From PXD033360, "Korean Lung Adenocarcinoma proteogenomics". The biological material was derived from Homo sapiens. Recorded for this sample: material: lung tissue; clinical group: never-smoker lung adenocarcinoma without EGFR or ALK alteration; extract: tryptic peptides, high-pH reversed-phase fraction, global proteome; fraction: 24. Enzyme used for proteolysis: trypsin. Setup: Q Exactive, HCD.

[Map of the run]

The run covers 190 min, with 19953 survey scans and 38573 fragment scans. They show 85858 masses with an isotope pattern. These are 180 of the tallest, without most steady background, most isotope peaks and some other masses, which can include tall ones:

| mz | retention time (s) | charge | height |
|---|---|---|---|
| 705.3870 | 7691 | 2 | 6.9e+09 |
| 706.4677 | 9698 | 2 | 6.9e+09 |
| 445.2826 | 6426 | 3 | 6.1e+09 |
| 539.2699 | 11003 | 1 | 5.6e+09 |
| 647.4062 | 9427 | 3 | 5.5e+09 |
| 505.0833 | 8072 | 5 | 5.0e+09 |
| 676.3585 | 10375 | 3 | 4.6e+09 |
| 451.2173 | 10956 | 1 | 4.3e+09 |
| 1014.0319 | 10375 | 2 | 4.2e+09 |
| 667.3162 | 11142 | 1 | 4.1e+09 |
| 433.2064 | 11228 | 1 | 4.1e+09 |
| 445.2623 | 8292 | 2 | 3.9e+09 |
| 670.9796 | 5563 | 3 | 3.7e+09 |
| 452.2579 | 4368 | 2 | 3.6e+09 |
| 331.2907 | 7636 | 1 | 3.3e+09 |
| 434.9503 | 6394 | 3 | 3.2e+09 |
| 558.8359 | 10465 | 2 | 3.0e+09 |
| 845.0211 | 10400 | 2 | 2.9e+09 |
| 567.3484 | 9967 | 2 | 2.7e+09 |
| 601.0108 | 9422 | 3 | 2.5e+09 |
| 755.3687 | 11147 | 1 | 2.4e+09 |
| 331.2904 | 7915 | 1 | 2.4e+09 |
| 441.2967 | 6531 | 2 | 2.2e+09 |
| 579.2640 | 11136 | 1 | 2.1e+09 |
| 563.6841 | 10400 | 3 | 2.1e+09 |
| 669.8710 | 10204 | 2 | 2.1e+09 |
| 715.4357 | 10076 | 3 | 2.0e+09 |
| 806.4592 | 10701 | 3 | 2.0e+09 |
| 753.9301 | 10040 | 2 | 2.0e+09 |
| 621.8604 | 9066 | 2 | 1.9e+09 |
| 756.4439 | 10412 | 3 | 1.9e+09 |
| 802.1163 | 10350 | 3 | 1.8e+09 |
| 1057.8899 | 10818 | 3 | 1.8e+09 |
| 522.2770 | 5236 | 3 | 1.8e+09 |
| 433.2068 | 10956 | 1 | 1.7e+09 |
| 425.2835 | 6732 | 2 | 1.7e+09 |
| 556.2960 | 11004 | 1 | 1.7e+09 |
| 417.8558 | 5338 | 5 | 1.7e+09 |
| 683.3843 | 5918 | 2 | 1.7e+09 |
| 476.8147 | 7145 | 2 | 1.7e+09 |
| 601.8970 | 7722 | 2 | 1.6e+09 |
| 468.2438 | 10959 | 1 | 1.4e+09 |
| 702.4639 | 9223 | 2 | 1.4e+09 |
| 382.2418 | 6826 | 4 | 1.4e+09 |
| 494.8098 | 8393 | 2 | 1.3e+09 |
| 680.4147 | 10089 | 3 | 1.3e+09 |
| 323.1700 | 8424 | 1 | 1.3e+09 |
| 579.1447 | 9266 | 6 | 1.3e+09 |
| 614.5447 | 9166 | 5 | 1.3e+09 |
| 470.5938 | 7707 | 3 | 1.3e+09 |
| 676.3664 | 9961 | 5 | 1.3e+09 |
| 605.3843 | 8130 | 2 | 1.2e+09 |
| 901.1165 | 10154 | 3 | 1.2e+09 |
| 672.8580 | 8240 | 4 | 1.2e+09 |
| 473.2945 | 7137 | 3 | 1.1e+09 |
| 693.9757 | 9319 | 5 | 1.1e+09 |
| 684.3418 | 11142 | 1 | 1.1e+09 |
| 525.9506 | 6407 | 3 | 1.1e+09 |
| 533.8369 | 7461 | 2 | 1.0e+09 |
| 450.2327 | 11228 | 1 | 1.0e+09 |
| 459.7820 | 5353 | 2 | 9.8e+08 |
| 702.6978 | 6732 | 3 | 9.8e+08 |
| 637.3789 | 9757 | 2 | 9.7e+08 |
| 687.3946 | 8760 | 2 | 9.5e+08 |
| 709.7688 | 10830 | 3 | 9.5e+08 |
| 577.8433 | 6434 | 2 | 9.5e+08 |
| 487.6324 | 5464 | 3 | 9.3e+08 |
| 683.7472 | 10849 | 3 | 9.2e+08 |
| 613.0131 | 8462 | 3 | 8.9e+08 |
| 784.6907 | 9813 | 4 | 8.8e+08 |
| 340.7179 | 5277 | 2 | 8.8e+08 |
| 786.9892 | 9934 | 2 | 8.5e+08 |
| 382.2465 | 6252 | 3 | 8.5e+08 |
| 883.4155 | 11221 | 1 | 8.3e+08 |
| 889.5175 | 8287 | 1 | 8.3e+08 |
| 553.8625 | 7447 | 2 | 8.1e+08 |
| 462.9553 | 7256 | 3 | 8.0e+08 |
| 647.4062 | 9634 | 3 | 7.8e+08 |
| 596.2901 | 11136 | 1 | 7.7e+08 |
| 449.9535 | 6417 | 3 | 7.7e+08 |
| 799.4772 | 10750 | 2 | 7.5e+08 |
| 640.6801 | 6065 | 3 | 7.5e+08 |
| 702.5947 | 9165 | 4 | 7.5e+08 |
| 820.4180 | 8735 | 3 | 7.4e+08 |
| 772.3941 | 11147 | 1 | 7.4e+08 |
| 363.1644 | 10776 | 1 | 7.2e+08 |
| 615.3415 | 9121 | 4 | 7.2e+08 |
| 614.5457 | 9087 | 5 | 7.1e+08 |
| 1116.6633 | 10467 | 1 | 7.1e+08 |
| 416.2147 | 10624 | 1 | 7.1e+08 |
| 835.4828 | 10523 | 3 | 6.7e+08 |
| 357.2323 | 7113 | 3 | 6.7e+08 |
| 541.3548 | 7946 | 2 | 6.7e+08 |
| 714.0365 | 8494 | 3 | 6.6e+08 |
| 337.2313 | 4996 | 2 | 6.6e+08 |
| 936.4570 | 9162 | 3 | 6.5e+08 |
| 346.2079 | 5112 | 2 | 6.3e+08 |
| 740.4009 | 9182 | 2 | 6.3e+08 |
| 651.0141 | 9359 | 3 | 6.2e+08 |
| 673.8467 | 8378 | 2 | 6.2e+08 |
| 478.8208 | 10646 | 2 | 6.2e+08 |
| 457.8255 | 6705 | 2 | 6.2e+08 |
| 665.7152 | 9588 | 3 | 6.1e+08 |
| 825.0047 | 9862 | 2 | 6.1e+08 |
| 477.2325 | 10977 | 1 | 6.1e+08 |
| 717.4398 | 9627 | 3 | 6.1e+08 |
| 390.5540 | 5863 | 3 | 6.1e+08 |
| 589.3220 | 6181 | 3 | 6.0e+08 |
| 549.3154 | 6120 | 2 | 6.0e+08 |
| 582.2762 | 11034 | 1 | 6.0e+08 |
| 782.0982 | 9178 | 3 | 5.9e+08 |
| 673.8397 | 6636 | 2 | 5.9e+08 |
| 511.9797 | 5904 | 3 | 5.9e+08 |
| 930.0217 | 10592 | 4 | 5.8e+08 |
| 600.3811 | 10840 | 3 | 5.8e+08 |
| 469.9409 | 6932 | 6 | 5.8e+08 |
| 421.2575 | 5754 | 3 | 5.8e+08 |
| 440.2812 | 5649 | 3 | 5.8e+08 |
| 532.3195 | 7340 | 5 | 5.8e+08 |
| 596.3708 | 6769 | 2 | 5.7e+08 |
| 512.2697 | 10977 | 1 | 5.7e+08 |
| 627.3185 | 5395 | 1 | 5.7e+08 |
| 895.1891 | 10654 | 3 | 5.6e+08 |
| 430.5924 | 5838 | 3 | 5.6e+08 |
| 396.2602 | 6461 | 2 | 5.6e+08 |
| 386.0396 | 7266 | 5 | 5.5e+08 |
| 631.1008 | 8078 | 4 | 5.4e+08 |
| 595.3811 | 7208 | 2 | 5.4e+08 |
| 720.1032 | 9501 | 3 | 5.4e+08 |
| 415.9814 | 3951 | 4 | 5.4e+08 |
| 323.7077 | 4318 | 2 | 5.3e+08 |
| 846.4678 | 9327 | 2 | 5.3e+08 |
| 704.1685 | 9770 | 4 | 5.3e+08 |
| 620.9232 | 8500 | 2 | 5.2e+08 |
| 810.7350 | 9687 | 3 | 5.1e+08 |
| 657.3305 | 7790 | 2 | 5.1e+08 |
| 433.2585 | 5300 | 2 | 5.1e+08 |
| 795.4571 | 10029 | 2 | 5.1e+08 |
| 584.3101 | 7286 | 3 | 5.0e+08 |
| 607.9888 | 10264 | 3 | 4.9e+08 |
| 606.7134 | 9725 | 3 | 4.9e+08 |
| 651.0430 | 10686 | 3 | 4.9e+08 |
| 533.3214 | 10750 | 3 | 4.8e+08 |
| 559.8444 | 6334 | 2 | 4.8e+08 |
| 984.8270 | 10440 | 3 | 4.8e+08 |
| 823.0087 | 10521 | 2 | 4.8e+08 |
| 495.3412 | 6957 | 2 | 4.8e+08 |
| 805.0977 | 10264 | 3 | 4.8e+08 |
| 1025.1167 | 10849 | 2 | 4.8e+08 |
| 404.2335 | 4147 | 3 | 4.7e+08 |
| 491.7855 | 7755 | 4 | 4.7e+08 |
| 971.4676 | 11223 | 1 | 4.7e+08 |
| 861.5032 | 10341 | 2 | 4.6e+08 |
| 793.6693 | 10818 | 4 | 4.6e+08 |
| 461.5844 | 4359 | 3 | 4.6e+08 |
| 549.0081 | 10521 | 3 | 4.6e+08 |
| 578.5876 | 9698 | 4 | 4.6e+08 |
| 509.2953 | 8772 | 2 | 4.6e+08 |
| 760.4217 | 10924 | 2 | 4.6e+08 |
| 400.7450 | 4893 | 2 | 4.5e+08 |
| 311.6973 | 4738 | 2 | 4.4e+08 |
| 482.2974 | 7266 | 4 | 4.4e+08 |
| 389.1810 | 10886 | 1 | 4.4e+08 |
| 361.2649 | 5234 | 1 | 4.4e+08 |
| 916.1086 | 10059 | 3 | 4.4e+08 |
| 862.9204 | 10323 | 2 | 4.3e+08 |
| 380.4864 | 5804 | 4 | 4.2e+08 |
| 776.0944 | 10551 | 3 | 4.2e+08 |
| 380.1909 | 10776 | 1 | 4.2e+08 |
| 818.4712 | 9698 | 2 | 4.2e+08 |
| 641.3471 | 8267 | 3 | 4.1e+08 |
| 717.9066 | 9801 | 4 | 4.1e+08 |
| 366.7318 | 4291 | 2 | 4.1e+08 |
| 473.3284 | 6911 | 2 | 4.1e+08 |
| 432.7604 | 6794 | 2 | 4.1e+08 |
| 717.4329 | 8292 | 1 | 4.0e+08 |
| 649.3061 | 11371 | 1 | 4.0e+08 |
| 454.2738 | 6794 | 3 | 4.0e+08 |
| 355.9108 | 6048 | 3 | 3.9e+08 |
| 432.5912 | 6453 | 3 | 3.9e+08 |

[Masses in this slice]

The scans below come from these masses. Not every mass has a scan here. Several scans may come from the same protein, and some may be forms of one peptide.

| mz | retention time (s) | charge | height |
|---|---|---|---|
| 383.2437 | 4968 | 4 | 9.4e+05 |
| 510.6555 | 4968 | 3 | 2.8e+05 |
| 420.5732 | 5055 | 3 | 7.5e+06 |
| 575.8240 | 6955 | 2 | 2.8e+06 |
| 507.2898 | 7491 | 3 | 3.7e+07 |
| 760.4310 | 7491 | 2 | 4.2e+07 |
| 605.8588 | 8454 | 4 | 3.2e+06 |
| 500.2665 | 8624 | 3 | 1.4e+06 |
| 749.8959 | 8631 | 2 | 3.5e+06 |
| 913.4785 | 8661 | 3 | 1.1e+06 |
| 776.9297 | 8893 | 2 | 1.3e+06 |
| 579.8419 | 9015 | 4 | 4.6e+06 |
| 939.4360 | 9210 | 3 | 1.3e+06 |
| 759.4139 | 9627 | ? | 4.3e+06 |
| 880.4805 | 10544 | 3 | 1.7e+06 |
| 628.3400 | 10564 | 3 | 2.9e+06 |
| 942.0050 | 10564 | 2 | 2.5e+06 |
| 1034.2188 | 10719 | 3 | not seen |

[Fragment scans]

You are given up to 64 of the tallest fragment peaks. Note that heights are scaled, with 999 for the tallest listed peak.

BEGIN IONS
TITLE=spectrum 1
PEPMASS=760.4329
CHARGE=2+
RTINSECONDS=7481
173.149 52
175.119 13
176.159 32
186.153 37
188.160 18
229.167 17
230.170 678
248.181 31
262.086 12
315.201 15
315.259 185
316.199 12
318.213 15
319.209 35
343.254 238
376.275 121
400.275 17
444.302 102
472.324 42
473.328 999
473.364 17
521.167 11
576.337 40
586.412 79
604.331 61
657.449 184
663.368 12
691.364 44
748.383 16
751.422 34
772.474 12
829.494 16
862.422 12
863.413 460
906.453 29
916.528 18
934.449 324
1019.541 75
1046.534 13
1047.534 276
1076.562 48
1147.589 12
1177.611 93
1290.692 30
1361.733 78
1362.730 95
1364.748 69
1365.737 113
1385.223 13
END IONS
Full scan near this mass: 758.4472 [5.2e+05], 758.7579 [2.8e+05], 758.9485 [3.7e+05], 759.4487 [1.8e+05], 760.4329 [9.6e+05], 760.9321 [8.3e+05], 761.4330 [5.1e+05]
ID: (tmt)-ITC(cam)SGDALPK(tmt) 0.99
Peak labels: 230.170 tag ion, 262.086 int(TC(cam)), 315.259 a1, 343.254 b1, 376.275 y1, 444.302 b2, 473.328 y2, 576.337 a3, 586.412 y3, 604.331 b3, 657.449 y4, 663.368 a4, 691.364 b4, 748.383 b5, 751.422 prec-H2O++, 772.474 y5, 829.494 y6, 863.413 b6, 906.453 a7, 916.528 y7, 934.449 b7, 1019.541 a8, 1047.534 b8, 1076.562 y8, 1177.611 y9

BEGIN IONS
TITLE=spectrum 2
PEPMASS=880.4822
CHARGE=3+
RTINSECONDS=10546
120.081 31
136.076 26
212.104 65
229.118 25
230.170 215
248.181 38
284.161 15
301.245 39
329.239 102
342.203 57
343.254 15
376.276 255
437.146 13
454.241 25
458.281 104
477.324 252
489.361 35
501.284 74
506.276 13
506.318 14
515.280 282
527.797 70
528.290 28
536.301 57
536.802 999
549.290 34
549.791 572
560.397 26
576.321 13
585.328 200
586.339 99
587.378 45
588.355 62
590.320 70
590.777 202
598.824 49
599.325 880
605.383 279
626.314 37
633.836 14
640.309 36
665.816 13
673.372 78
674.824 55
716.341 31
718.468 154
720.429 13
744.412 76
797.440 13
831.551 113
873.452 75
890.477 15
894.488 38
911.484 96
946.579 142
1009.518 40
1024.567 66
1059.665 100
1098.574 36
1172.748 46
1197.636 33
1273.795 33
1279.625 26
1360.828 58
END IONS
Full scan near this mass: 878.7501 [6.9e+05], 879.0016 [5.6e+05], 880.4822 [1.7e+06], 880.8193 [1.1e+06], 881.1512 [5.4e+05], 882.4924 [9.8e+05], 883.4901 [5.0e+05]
ID: (tmt)-VEQSAERC(triox)VSTLLDLIQTK(tmt) 0.90
Peak labels: 229.118 int(LD), 230.170 tag ion, 301.245 a1, 329.239 b1, 342.203 int(LLD), 376.276 y1, 437.146 int(ERC(triox)), 458.281 b2, 477.324 y2, 506.276 b7-H2O++, 515.280 b7++, 586.339 b3, 587.378 y3-H2O, 588.355 y3-NH3, 590.777 b8++, 605.383 y3, 640.309 b9++, 673.372 b4, 674.824 b10-H2O++, 718.468 y4, 744.412 b5, 797.440 y12-NH3++, 831.551 y5, 873.452 b6, 946.579 y6, 1009.518 b16-NH3++, 1059.665 y7, 1172.748 y8, 1273.795 y9, 1279.625 b9, 1360.828 y10

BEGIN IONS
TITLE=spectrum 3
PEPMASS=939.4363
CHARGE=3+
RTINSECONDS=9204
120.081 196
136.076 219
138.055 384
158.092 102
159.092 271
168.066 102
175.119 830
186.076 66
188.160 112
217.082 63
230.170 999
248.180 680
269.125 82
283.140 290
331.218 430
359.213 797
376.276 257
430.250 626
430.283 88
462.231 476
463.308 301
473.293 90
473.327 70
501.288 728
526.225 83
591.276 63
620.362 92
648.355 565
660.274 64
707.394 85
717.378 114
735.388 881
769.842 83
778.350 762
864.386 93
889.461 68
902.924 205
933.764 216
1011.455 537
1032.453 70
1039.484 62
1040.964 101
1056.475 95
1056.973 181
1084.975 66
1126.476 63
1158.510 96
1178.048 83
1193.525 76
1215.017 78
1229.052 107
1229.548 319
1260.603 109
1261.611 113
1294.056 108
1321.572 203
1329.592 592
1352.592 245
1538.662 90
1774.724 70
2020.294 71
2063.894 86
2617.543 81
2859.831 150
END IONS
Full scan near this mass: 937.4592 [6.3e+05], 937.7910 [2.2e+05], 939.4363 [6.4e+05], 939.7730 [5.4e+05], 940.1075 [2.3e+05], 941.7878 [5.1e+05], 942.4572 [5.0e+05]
ID: (tmt)-EAAFSPGQQDWSRDFC(cam)IEASER via the M+1 peak 0.99
Peak labels: 120.081 imm F, 158.092 y1-NH3, 159.092 imm W, 175.119 y1, 217.082 int(SE), 230.170 tag ion, 283.140 int(PGQ), 331.218 a1, 359.213 b1, 430.250 b2, 462.231 y4, 473.293 a3, 501.288 b3, 526.225 int(PGQQD), 591.276 y5, 620.362 a4, 648.355 b4, 707.394 a5, 717.378 b5-H2O, 735.388 b5, 769.842 y12-NH3++, 778.350 y12++, 864.386 y7, 889.461 b7, 902.924 b14++, 1011.455 y8, 1032.453 y17-NH3++, 1040.964 y17++, 1056.475 b16++, 1056.973 b16++ isotope, 1126.476 y9, 1193.525 y20++, 1229.052 y21++, 1229.548 y21++ isotope, 1260.603 b10, 1261.611 b10 isotope, 1352.592 y11-NH3, 1538.662 y12-NH3, 2063.894 y17-NH3

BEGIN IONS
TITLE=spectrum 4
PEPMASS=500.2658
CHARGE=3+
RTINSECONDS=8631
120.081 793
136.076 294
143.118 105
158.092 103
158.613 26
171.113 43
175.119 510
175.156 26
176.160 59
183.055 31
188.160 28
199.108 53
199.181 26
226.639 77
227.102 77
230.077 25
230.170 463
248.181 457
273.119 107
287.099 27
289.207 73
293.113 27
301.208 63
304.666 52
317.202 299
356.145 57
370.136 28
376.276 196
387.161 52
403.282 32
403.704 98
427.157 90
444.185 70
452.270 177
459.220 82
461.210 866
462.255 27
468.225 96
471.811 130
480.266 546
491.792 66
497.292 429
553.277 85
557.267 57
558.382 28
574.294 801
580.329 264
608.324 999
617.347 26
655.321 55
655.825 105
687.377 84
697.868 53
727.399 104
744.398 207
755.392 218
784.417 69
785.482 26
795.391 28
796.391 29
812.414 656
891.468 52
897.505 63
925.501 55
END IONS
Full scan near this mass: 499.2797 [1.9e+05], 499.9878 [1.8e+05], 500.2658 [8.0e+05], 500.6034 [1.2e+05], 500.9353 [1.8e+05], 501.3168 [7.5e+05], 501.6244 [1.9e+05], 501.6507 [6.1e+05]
ID: (tmt)-SYQFGIIGNDR 0.99
Peak labels: 120.081 imm F, 136.076 imm Y, 143.118 int(GI-CO), 158.092 y1-NH3, 171.113 int(GI), 175.119 y1, 230.077 int(ND), 230.170 tag ion, 273.119 y2-NH3, 287.099 int(GND), 289.207 a1, 317.202 b1, 387.161 y3-NH3, 444.185 y4-NH3, 452.270 a2, 461.210 y4, 462.255 b2-H2O, 480.266 b2, 557.267 y5-NH3, 574.294 y5, 580.329 a3, 608.324 b3, 687.377 y6, 727.399 a4, 744.398 y7, 755.392 b4, 784.417 a5, 795.391 b5-NH3, 812.414 b5, 891.468 y8, 897.505 a6, 925.501 b6

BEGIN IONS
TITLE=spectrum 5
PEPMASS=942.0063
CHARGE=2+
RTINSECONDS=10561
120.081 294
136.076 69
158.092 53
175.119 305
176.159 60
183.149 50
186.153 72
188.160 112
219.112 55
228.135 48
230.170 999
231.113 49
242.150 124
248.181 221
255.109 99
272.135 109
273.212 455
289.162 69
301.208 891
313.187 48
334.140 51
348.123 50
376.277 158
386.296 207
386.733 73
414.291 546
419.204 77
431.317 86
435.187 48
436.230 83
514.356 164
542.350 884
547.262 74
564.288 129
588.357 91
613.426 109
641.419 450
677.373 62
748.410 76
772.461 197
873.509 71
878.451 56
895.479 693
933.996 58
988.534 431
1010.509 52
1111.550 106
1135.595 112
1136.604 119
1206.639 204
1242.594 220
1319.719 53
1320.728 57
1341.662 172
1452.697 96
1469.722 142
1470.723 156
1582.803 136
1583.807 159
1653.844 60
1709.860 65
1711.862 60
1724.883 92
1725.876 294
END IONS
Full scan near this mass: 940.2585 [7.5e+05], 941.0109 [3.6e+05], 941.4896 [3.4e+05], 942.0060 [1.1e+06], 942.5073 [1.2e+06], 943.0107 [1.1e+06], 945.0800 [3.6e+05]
ID: (tmt)-ALQVMTDFAIQFNR 0.99
Peak labels: 120.081 imm F, 158.092 y1-NH3, 175.119 y1, 219.112 int(FA), 228.135 int(QV), 230.170 tag ion, 242.150 int(LQ), 272.135 y2-NH3, 273.212 a1, 289.162 y2, 301.208 b1, 313.187 int(AIQ), 334.140 int(DFA), 348.123 int(MTD), 386.296 a2, 414.291 b2, 419.204 y3-NH3, 435.187 int(TDFA), 436.230 y3, 514.356 a3, 542.350 b3, 547.262 y4-NH3, 564.288 y4, 613.426 a4, 641.419 b4, 677.373 y5, 748.410 y6, 772.461 b5, 873.509 b6, 878.451 y7-NH3, 895.479 y7, 988.534 b7, 1010.509 y8, 1111.550 y9, 1135.595 b8, 1136.604 b8 isotope, 1206.639 b9, 1242.594 y10, 1319.719 b10, 1320.728 b10 isotope, 1341.662 y11, 1452.697 y12-NH3, 1469.722 y12, 1470.723 y12 isotope, 1582.803 y13, 1583.807 y13 isotope

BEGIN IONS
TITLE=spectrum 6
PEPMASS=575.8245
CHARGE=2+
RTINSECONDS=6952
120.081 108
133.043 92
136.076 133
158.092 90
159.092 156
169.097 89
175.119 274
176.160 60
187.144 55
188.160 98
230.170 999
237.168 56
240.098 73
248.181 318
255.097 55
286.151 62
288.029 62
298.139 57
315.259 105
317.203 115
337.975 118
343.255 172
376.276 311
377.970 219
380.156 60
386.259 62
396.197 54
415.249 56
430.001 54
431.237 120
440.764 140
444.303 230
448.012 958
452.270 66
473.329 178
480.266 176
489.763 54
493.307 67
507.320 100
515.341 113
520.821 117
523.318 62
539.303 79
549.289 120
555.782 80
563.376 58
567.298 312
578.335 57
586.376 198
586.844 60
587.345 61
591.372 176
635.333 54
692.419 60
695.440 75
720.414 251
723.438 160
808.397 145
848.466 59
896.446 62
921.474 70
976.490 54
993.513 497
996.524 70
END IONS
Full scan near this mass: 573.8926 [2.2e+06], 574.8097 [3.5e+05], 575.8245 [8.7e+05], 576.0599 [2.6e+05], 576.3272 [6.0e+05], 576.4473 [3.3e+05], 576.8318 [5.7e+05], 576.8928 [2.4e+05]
ID: (tmt)-LTFEQQR 0.98
Peak labels: 120.081 imm F, 158.092 y1-NH3, 175.119 y1, 230.170 tag ion, 286.151 y2-NH3, 315.259 a1, 343.255 b1, 431.237 y3, 444.303 b2, 563.376 a3, 591.372 b3, 692.419 a4, 720.414 b4, 808.397 y6, 848.466 b5

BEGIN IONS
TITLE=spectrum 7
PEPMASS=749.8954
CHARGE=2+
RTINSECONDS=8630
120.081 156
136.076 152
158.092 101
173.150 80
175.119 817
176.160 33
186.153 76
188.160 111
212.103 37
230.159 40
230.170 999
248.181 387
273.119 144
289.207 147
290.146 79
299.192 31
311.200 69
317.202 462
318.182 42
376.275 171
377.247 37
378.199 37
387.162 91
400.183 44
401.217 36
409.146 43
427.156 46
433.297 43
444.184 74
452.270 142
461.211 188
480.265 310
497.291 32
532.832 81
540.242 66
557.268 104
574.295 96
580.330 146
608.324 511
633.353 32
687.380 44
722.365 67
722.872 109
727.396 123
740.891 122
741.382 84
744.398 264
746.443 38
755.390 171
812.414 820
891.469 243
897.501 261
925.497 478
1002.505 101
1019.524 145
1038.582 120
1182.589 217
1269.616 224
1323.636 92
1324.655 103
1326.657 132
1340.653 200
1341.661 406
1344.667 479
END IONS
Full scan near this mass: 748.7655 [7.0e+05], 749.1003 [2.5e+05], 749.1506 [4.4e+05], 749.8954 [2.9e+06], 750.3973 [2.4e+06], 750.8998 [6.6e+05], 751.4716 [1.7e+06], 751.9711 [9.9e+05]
The same neutral mass as scan 4, in a different charge state and at about the same time. Recurring here: that scan's b5, b6, y1, y4, y5, y6, y7 and y8.
ID: (tmt)-SYQFGIIGNDR 0.99
Peak labels: 120.081 imm F, 136.076 imm Y, 158.092 y1-NH3, 175.119 y1, 230.170 tag ion, 273.119 y2-NH3, 289.207 a1, 290.146 y2, 317.202 b1, 318.182 int(FGI), 387.162 y3-NH3, 400.183 int(IGND), 444.184 y4-NH3, 452.270 a2, 461.211 y4, 480.265 b2, 557.268 y5-NH3, 574.295 y5, 580.330 a3, 608.324 b3, 687.380 y6, 727.396 a4, 740.891 prec-H2O++, 741.382 prec-NH3++, 744.398 y7, 755.390 b4, 812.414 b5, 891.469 y8, 897.501 a6, 925.497 b6, 1002.505 y9-NH3, 1019.524 y9, 1038.582 b7, 1182.589 y10

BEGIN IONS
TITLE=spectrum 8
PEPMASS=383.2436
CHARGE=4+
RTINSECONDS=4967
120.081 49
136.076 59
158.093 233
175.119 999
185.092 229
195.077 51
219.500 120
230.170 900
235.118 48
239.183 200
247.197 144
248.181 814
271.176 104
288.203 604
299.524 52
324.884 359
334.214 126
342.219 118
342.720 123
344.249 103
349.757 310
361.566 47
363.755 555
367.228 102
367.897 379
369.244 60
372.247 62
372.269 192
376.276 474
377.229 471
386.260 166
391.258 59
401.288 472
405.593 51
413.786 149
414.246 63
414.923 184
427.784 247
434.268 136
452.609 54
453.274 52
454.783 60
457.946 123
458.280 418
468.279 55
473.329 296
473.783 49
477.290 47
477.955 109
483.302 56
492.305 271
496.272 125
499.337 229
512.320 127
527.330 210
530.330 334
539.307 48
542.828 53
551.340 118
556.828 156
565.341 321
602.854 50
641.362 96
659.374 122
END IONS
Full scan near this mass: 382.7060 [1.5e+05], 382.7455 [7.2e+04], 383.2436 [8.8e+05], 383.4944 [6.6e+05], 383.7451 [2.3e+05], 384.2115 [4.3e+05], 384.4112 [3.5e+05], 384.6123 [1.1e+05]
ID: (tmt)-RK(tmt)QEELLR 0.99
Peak labels: 158.093 y1-NH3, 175.119 y1, 230.170 tag ion, 271.176 y2-NH3, 288.203 y2, 334.214 b4+++, 363.755 b2-NH3++, 372.269 b2++, 377.229 b5+++, 401.288 y3, 414.923 b6+++, 427.784 b3-NH3++, 492.305 b4-NH3++, 512.320 y4-H2O, 530.330 y4, 556.828 b5-NH3++, 565.341 b5++, 641.362 y5-H2O, 659.374 y5

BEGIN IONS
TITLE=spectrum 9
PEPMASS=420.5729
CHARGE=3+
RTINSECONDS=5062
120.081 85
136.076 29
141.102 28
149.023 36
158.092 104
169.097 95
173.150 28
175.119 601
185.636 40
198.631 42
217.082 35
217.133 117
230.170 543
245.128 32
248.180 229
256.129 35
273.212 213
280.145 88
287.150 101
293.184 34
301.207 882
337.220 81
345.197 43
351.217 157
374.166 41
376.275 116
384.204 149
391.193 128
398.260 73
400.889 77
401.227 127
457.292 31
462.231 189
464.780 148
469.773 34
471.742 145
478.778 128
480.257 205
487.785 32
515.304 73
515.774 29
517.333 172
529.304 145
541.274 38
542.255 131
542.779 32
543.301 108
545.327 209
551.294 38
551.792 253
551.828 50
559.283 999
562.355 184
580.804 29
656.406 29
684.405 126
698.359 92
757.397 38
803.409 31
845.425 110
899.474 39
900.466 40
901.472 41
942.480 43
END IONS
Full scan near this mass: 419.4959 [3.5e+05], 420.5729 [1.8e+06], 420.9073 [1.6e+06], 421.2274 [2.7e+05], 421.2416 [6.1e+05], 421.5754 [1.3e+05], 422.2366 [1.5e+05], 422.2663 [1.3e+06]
ID: (tmt)-APFRPASER 0.99
Peak labels: 120.081 imm F, 141.102 int(PA-CO), 158.092 y1-NH3, 169.097 int(PA), 175.119 y1, 217.082 int(SE), 217.133 int(PF-CO), 230.170 tag ion, 245.128 int(PF), 256.129 int(PAS), 273.212 a1, 280.145 y5++, 301.207 b1, 351.217 b4++, 374.166 y3-NH3, 391.193 y3, 398.260 b2, 401.227 int(PFR), 462.231 y4, 469.773 b7-H2O++, 471.742 y8-NH3++, 478.778 b7++, 480.257 y8++, 517.333 a3, 541.274 y5-H2O, 542.255 y5-NH3, 543.301 b8++, 545.327 b3, 559.283 y5, 684.405 b4-NH3, 698.359 y6-NH3, 845.425 y7-NH3, 942.480 y8-NH3

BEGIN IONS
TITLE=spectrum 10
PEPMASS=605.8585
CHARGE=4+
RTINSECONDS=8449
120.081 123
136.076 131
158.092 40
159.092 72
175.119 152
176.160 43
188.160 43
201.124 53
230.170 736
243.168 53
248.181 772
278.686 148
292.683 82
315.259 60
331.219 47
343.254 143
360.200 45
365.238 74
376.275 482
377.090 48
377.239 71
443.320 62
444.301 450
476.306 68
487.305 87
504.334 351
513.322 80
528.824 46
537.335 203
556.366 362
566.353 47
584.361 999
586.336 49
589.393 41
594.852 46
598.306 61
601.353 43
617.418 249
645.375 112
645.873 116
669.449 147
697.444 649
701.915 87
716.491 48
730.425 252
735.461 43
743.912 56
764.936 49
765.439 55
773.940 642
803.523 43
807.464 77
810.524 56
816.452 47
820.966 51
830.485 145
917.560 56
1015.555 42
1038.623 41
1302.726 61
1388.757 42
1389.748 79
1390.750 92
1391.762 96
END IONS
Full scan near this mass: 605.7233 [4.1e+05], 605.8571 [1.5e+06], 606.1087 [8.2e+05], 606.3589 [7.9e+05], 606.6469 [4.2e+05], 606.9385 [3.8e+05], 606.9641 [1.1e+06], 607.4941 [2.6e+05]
ID: (tmt)-LM(ox)SALLSGLTDRNSVIQK(tmt) 0.90
Peak labels: 230.170 tag ion, 315.259 a1, 343.254 b1, 376.275 y1, 487.305 y2-NH3, 504.334 y2, 513.322 b3-CH4SO, 528.824 y7-NH3++, 537.335 y7++, 584.361 b4-CH4SO, 586.336 y8-NH3++, 594.852 y8++, 601.353 prec-H2O++++, 617.418 y3, 645.375 y9++, 645.873 y9++ isotope, 697.444 b5-CH4SO, 701.915 y10++, 716.491 y4, 730.425 y11++, 743.912 b12-NH3++, 764.936 y12-H2O++, 765.439 y12-H2O++ isotope, 773.940 y12++, 803.523 y5, 807.464 prec+++, 810.524 b6-CH4SO, 830.485 y13++, 917.560 y6

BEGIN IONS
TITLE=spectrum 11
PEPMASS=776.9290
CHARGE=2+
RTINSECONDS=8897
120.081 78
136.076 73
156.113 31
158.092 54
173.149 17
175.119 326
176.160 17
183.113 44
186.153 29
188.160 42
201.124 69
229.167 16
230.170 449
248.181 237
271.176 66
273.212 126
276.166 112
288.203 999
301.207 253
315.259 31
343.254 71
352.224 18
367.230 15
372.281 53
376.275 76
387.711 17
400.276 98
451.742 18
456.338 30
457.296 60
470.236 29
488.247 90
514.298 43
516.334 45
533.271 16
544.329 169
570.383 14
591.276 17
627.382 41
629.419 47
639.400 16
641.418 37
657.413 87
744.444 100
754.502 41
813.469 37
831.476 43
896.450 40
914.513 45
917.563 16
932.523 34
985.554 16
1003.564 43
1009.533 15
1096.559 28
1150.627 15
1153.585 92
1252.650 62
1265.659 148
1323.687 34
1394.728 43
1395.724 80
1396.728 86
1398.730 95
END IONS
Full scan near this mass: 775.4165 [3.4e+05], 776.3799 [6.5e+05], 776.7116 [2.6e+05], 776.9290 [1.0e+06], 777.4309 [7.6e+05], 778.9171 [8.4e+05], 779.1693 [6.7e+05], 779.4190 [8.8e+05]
ID: (tmt)-AVGSISSTAFDIR 0.99
Peak labels: 120.081 imm F, 158.092 y1-NH3, 175.119 y1, 183.113 int(SI-H2O), 201.124 int(SI), 230.170 tag ion, 271.176 y2-NH3, 273.212 a1, 288.203 y2, 301.207 b1, 372.281 a2, 400.276 b2, 457.296 b3, 516.334 a4, 533.271 y4-NH3, 544.329 b4, 629.419 a5, 639.400 b5-H2O, 657.413 b5, 744.444 b6, 813.469 b7-H2O, 831.476 b7, 896.450 y8, 914.513 b8-H2O, 932.523 b8, 985.554 b9-H2O, 1003.564 b9, 1009.533 y9, 1096.559 y10, 1150.627 b10, 1153.585 y11, 1252.650 y12, 1265.659 b11

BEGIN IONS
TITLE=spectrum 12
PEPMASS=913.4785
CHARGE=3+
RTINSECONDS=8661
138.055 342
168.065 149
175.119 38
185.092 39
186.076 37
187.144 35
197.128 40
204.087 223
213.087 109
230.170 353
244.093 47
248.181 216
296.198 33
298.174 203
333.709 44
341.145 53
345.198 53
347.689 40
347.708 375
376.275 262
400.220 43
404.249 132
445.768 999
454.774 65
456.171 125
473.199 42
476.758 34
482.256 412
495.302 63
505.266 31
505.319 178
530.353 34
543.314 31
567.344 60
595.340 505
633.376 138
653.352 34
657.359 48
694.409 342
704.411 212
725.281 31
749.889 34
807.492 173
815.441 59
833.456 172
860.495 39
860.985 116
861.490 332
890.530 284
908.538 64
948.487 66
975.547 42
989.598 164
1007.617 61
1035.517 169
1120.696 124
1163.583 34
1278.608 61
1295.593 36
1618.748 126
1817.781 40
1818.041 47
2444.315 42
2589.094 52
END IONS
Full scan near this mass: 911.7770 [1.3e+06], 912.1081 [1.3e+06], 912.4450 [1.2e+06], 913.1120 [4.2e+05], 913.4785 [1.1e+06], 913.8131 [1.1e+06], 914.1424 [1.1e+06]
ID: (tmt)-DHIVLTVLPDQDQSDEAQEK(tmt) 0.99
Peak labels: 185.092 int(PD-CO), 213.087 int(PD), 230.170 tag ion, 244.093 int(DQ), 298.174 b3++, 341.145 int(PDQ), 345.198 b1, 347.708 b4++, 376.275 y1, 404.249 b5++, 445.768 b6-H2O++, 454.774 b6++, 456.171 int(PDQD), 482.256 b2, 495.302 b7-H2O++, 505.319 y2, 567.344 a3, 595.340 b3, 633.376 y3, 694.409 b4, 704.411 y4, 807.492 b5, 815.441 y5-H2O, 833.456 y5, 890.530 b6-H2O, 908.538 b6, 948.487 y6, 989.598 b7-H2O, 1007.617 b7, 1035.517 y7, 1120.696 b8, 1163.583 y8, 1278.608 y9, 1618.748 y12

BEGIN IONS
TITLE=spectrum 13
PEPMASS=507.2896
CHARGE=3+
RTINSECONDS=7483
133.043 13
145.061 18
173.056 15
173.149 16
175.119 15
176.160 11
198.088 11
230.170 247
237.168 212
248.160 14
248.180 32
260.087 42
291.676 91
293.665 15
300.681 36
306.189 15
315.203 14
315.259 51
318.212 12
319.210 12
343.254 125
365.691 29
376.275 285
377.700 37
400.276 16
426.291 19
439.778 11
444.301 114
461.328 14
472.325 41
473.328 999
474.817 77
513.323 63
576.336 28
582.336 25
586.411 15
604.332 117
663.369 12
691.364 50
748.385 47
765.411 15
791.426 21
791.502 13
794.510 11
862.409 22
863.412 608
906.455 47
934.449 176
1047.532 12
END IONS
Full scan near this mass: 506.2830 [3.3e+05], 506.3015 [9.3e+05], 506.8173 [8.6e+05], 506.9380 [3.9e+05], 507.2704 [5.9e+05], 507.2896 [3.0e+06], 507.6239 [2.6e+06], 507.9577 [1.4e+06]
The same neutral mass as scan 1, in a different charge state and at about the same time. Recurring here: that scan's b4, b5, b6, b7, b8, y1, y2 and y3.
ID: (tmt)-ITC(cam)SGDALPK(tmt) 0.99
Peak labels: 133.043 imm C(cam), 145.061 int(SG), 173.056 int(GD), 230.170 tag ion, 237.168 y2++, 260.087 int(SGD), 315.259 a1, 343.254 b1, 376.275 y1, 426.291 b2-H2O, 444.301 b2, 473.328 y2, 576.336 a3, 586.411 y3, 604.332 b3, 663.369 a4, 691.364 b4, 748.385 b5, 863.412 b6, 906.455 a7, 934.449 b7, 1047.532 b8

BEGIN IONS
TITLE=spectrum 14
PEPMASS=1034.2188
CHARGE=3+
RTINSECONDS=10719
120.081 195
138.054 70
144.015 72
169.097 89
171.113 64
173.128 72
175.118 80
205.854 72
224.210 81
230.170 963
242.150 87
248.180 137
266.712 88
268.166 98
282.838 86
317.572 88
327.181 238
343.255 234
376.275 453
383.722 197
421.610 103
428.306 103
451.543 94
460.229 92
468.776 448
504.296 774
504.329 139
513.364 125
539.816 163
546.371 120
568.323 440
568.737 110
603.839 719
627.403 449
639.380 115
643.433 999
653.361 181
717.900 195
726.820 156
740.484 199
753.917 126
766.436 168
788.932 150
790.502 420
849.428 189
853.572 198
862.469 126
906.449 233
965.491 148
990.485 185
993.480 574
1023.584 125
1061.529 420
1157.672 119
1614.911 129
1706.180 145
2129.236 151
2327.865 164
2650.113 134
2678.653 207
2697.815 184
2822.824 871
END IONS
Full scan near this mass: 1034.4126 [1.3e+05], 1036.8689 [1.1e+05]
ID: (tmt)-GATGHLLGAAGAVEAAFTTLAC(cam)YYQK(tmt) via the M+1 peak 0.99
Peak labels: 120.081 imm F, 230.170 tag ion, 242.150 int(LGA), 327.181 b5++, 376.275 y1, 383.722 b6++, 468.776 b8++, 504.296 b9++, 504.329 y2, 539.816 b10++, 568.323 b11++, 603.839 b12++, 653.361 b5, 717.900 b14++, 766.436 b6, 788.932 b16++, 862.469 b17++, 990.485 y5, 1061.529 y6

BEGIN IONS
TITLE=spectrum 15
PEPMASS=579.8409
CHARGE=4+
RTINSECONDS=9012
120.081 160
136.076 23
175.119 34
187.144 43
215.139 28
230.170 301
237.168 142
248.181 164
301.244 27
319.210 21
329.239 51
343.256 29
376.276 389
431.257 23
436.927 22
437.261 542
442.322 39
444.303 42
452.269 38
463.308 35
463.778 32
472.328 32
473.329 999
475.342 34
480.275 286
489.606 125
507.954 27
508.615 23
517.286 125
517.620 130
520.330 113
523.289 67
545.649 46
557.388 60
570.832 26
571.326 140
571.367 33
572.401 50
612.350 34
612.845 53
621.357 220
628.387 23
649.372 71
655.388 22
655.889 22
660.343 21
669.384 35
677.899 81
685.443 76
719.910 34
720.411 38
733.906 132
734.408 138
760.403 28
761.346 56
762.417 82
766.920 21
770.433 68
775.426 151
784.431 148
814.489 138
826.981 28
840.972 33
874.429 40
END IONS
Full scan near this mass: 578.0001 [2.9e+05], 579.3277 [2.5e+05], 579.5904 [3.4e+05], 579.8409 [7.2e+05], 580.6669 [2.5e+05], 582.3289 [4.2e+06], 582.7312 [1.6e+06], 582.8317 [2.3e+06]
ID: (tmt)-VLEGLREDM(ox)LETLVPK(tmt) 0.55; another sequence or form 0.45
Peak labels: 230.170 tag ion, 237.168 y2++, 301.244 a1, 329.239 b1, 376.276 y1, 442.322 b2, 473.329 y2, 571.326 b8++, 571.367 b3, 572.401 y3, 628.387 b4

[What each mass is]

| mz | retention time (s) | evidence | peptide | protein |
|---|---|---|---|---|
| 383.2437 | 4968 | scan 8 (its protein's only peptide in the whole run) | (tmt)-RK(tmt)QEELLR | GIGYF2 (rests on one peptide) |
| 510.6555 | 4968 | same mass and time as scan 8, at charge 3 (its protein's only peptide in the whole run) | (tmt)-RK(tmt)QEELLR | GIGYF2 (rests on one peptide) |
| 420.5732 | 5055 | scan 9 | (tmt)-APFRPASER | TNKS1BP1 |
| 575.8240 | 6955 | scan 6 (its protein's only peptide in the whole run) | (tmt)-LTFEQQR | CCPG1 (rests on one peptide) |
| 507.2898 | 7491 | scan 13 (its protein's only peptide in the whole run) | (tmt)-ITC(cam)SGDALPK(tmt) | IGLV3-10 (or a close relative) (rests on one peptide) |
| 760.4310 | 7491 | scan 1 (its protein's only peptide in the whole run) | (tmt)-ITC(cam)SGDALPK(tmt) | IGLV3-10 (or a close relative) (rests on one peptide) |
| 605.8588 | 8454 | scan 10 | (tmt)-LM(ox)SALLSGLTDRNSVIQK(tmt) | ECPAS |
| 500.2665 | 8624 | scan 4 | (tmt)-SYQFGIIGNDR | TNKS1BP1 |
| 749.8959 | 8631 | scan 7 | (tmt)-SYQFGIIGNDR | TNKS1BP1 |
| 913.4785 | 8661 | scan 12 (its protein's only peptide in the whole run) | (tmt)-DHIVLTVLPDQDQSDEAQEK(tmt) | RIOX2 (rests on one peptide) |
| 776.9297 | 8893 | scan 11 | (tmt)-AVGSISSTAFDIR | CLUH |
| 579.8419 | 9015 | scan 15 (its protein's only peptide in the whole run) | (tmt)-VLEGLREDM(ox)LETLVPK(tmt) (uncertain) | GPKOW, if the peptide is right (rests on one peptide) |
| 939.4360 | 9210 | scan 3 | (tmt)-EAAFSPGQQDWSRDFC(cam)IEASER via the M+1 peak | TNKS1BP1 |
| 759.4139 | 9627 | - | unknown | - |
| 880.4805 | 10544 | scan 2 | (tmt)-VEQSAERC(triox)VSTLLDLIQTK(tmt) | AP1B1 (or a close relative) |
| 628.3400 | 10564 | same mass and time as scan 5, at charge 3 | (tmt)-ALQVMTDFAIQFNR | AP1B1 |
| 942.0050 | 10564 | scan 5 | (tmt)-ALQVMTDFAIQFNR | AP1B1 |
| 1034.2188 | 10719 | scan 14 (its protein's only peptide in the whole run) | (tmt)-GATGHLLGAAGAVEAAFTTLAC(cam)YYQK(tmt) via the M+1 peak | OXSM (rests on one peptide) |

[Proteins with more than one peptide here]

- Scans 2 and 5: 2 peptides of AP-1 complex subunit beta-1 (AP1B1, Q10567). These scans cover residues 384-402 and 755-768 of its 949 residues. 1 of the peptides could also come from a close relative.
- Scans 3, 4, 7 and 9: 3 peptides of 182 kDa tankyrase-1-binding protein (TNKS1BP1, Q9C0C2). These scans cover residues 147-155 and 1099-1131 of its 1729 residues.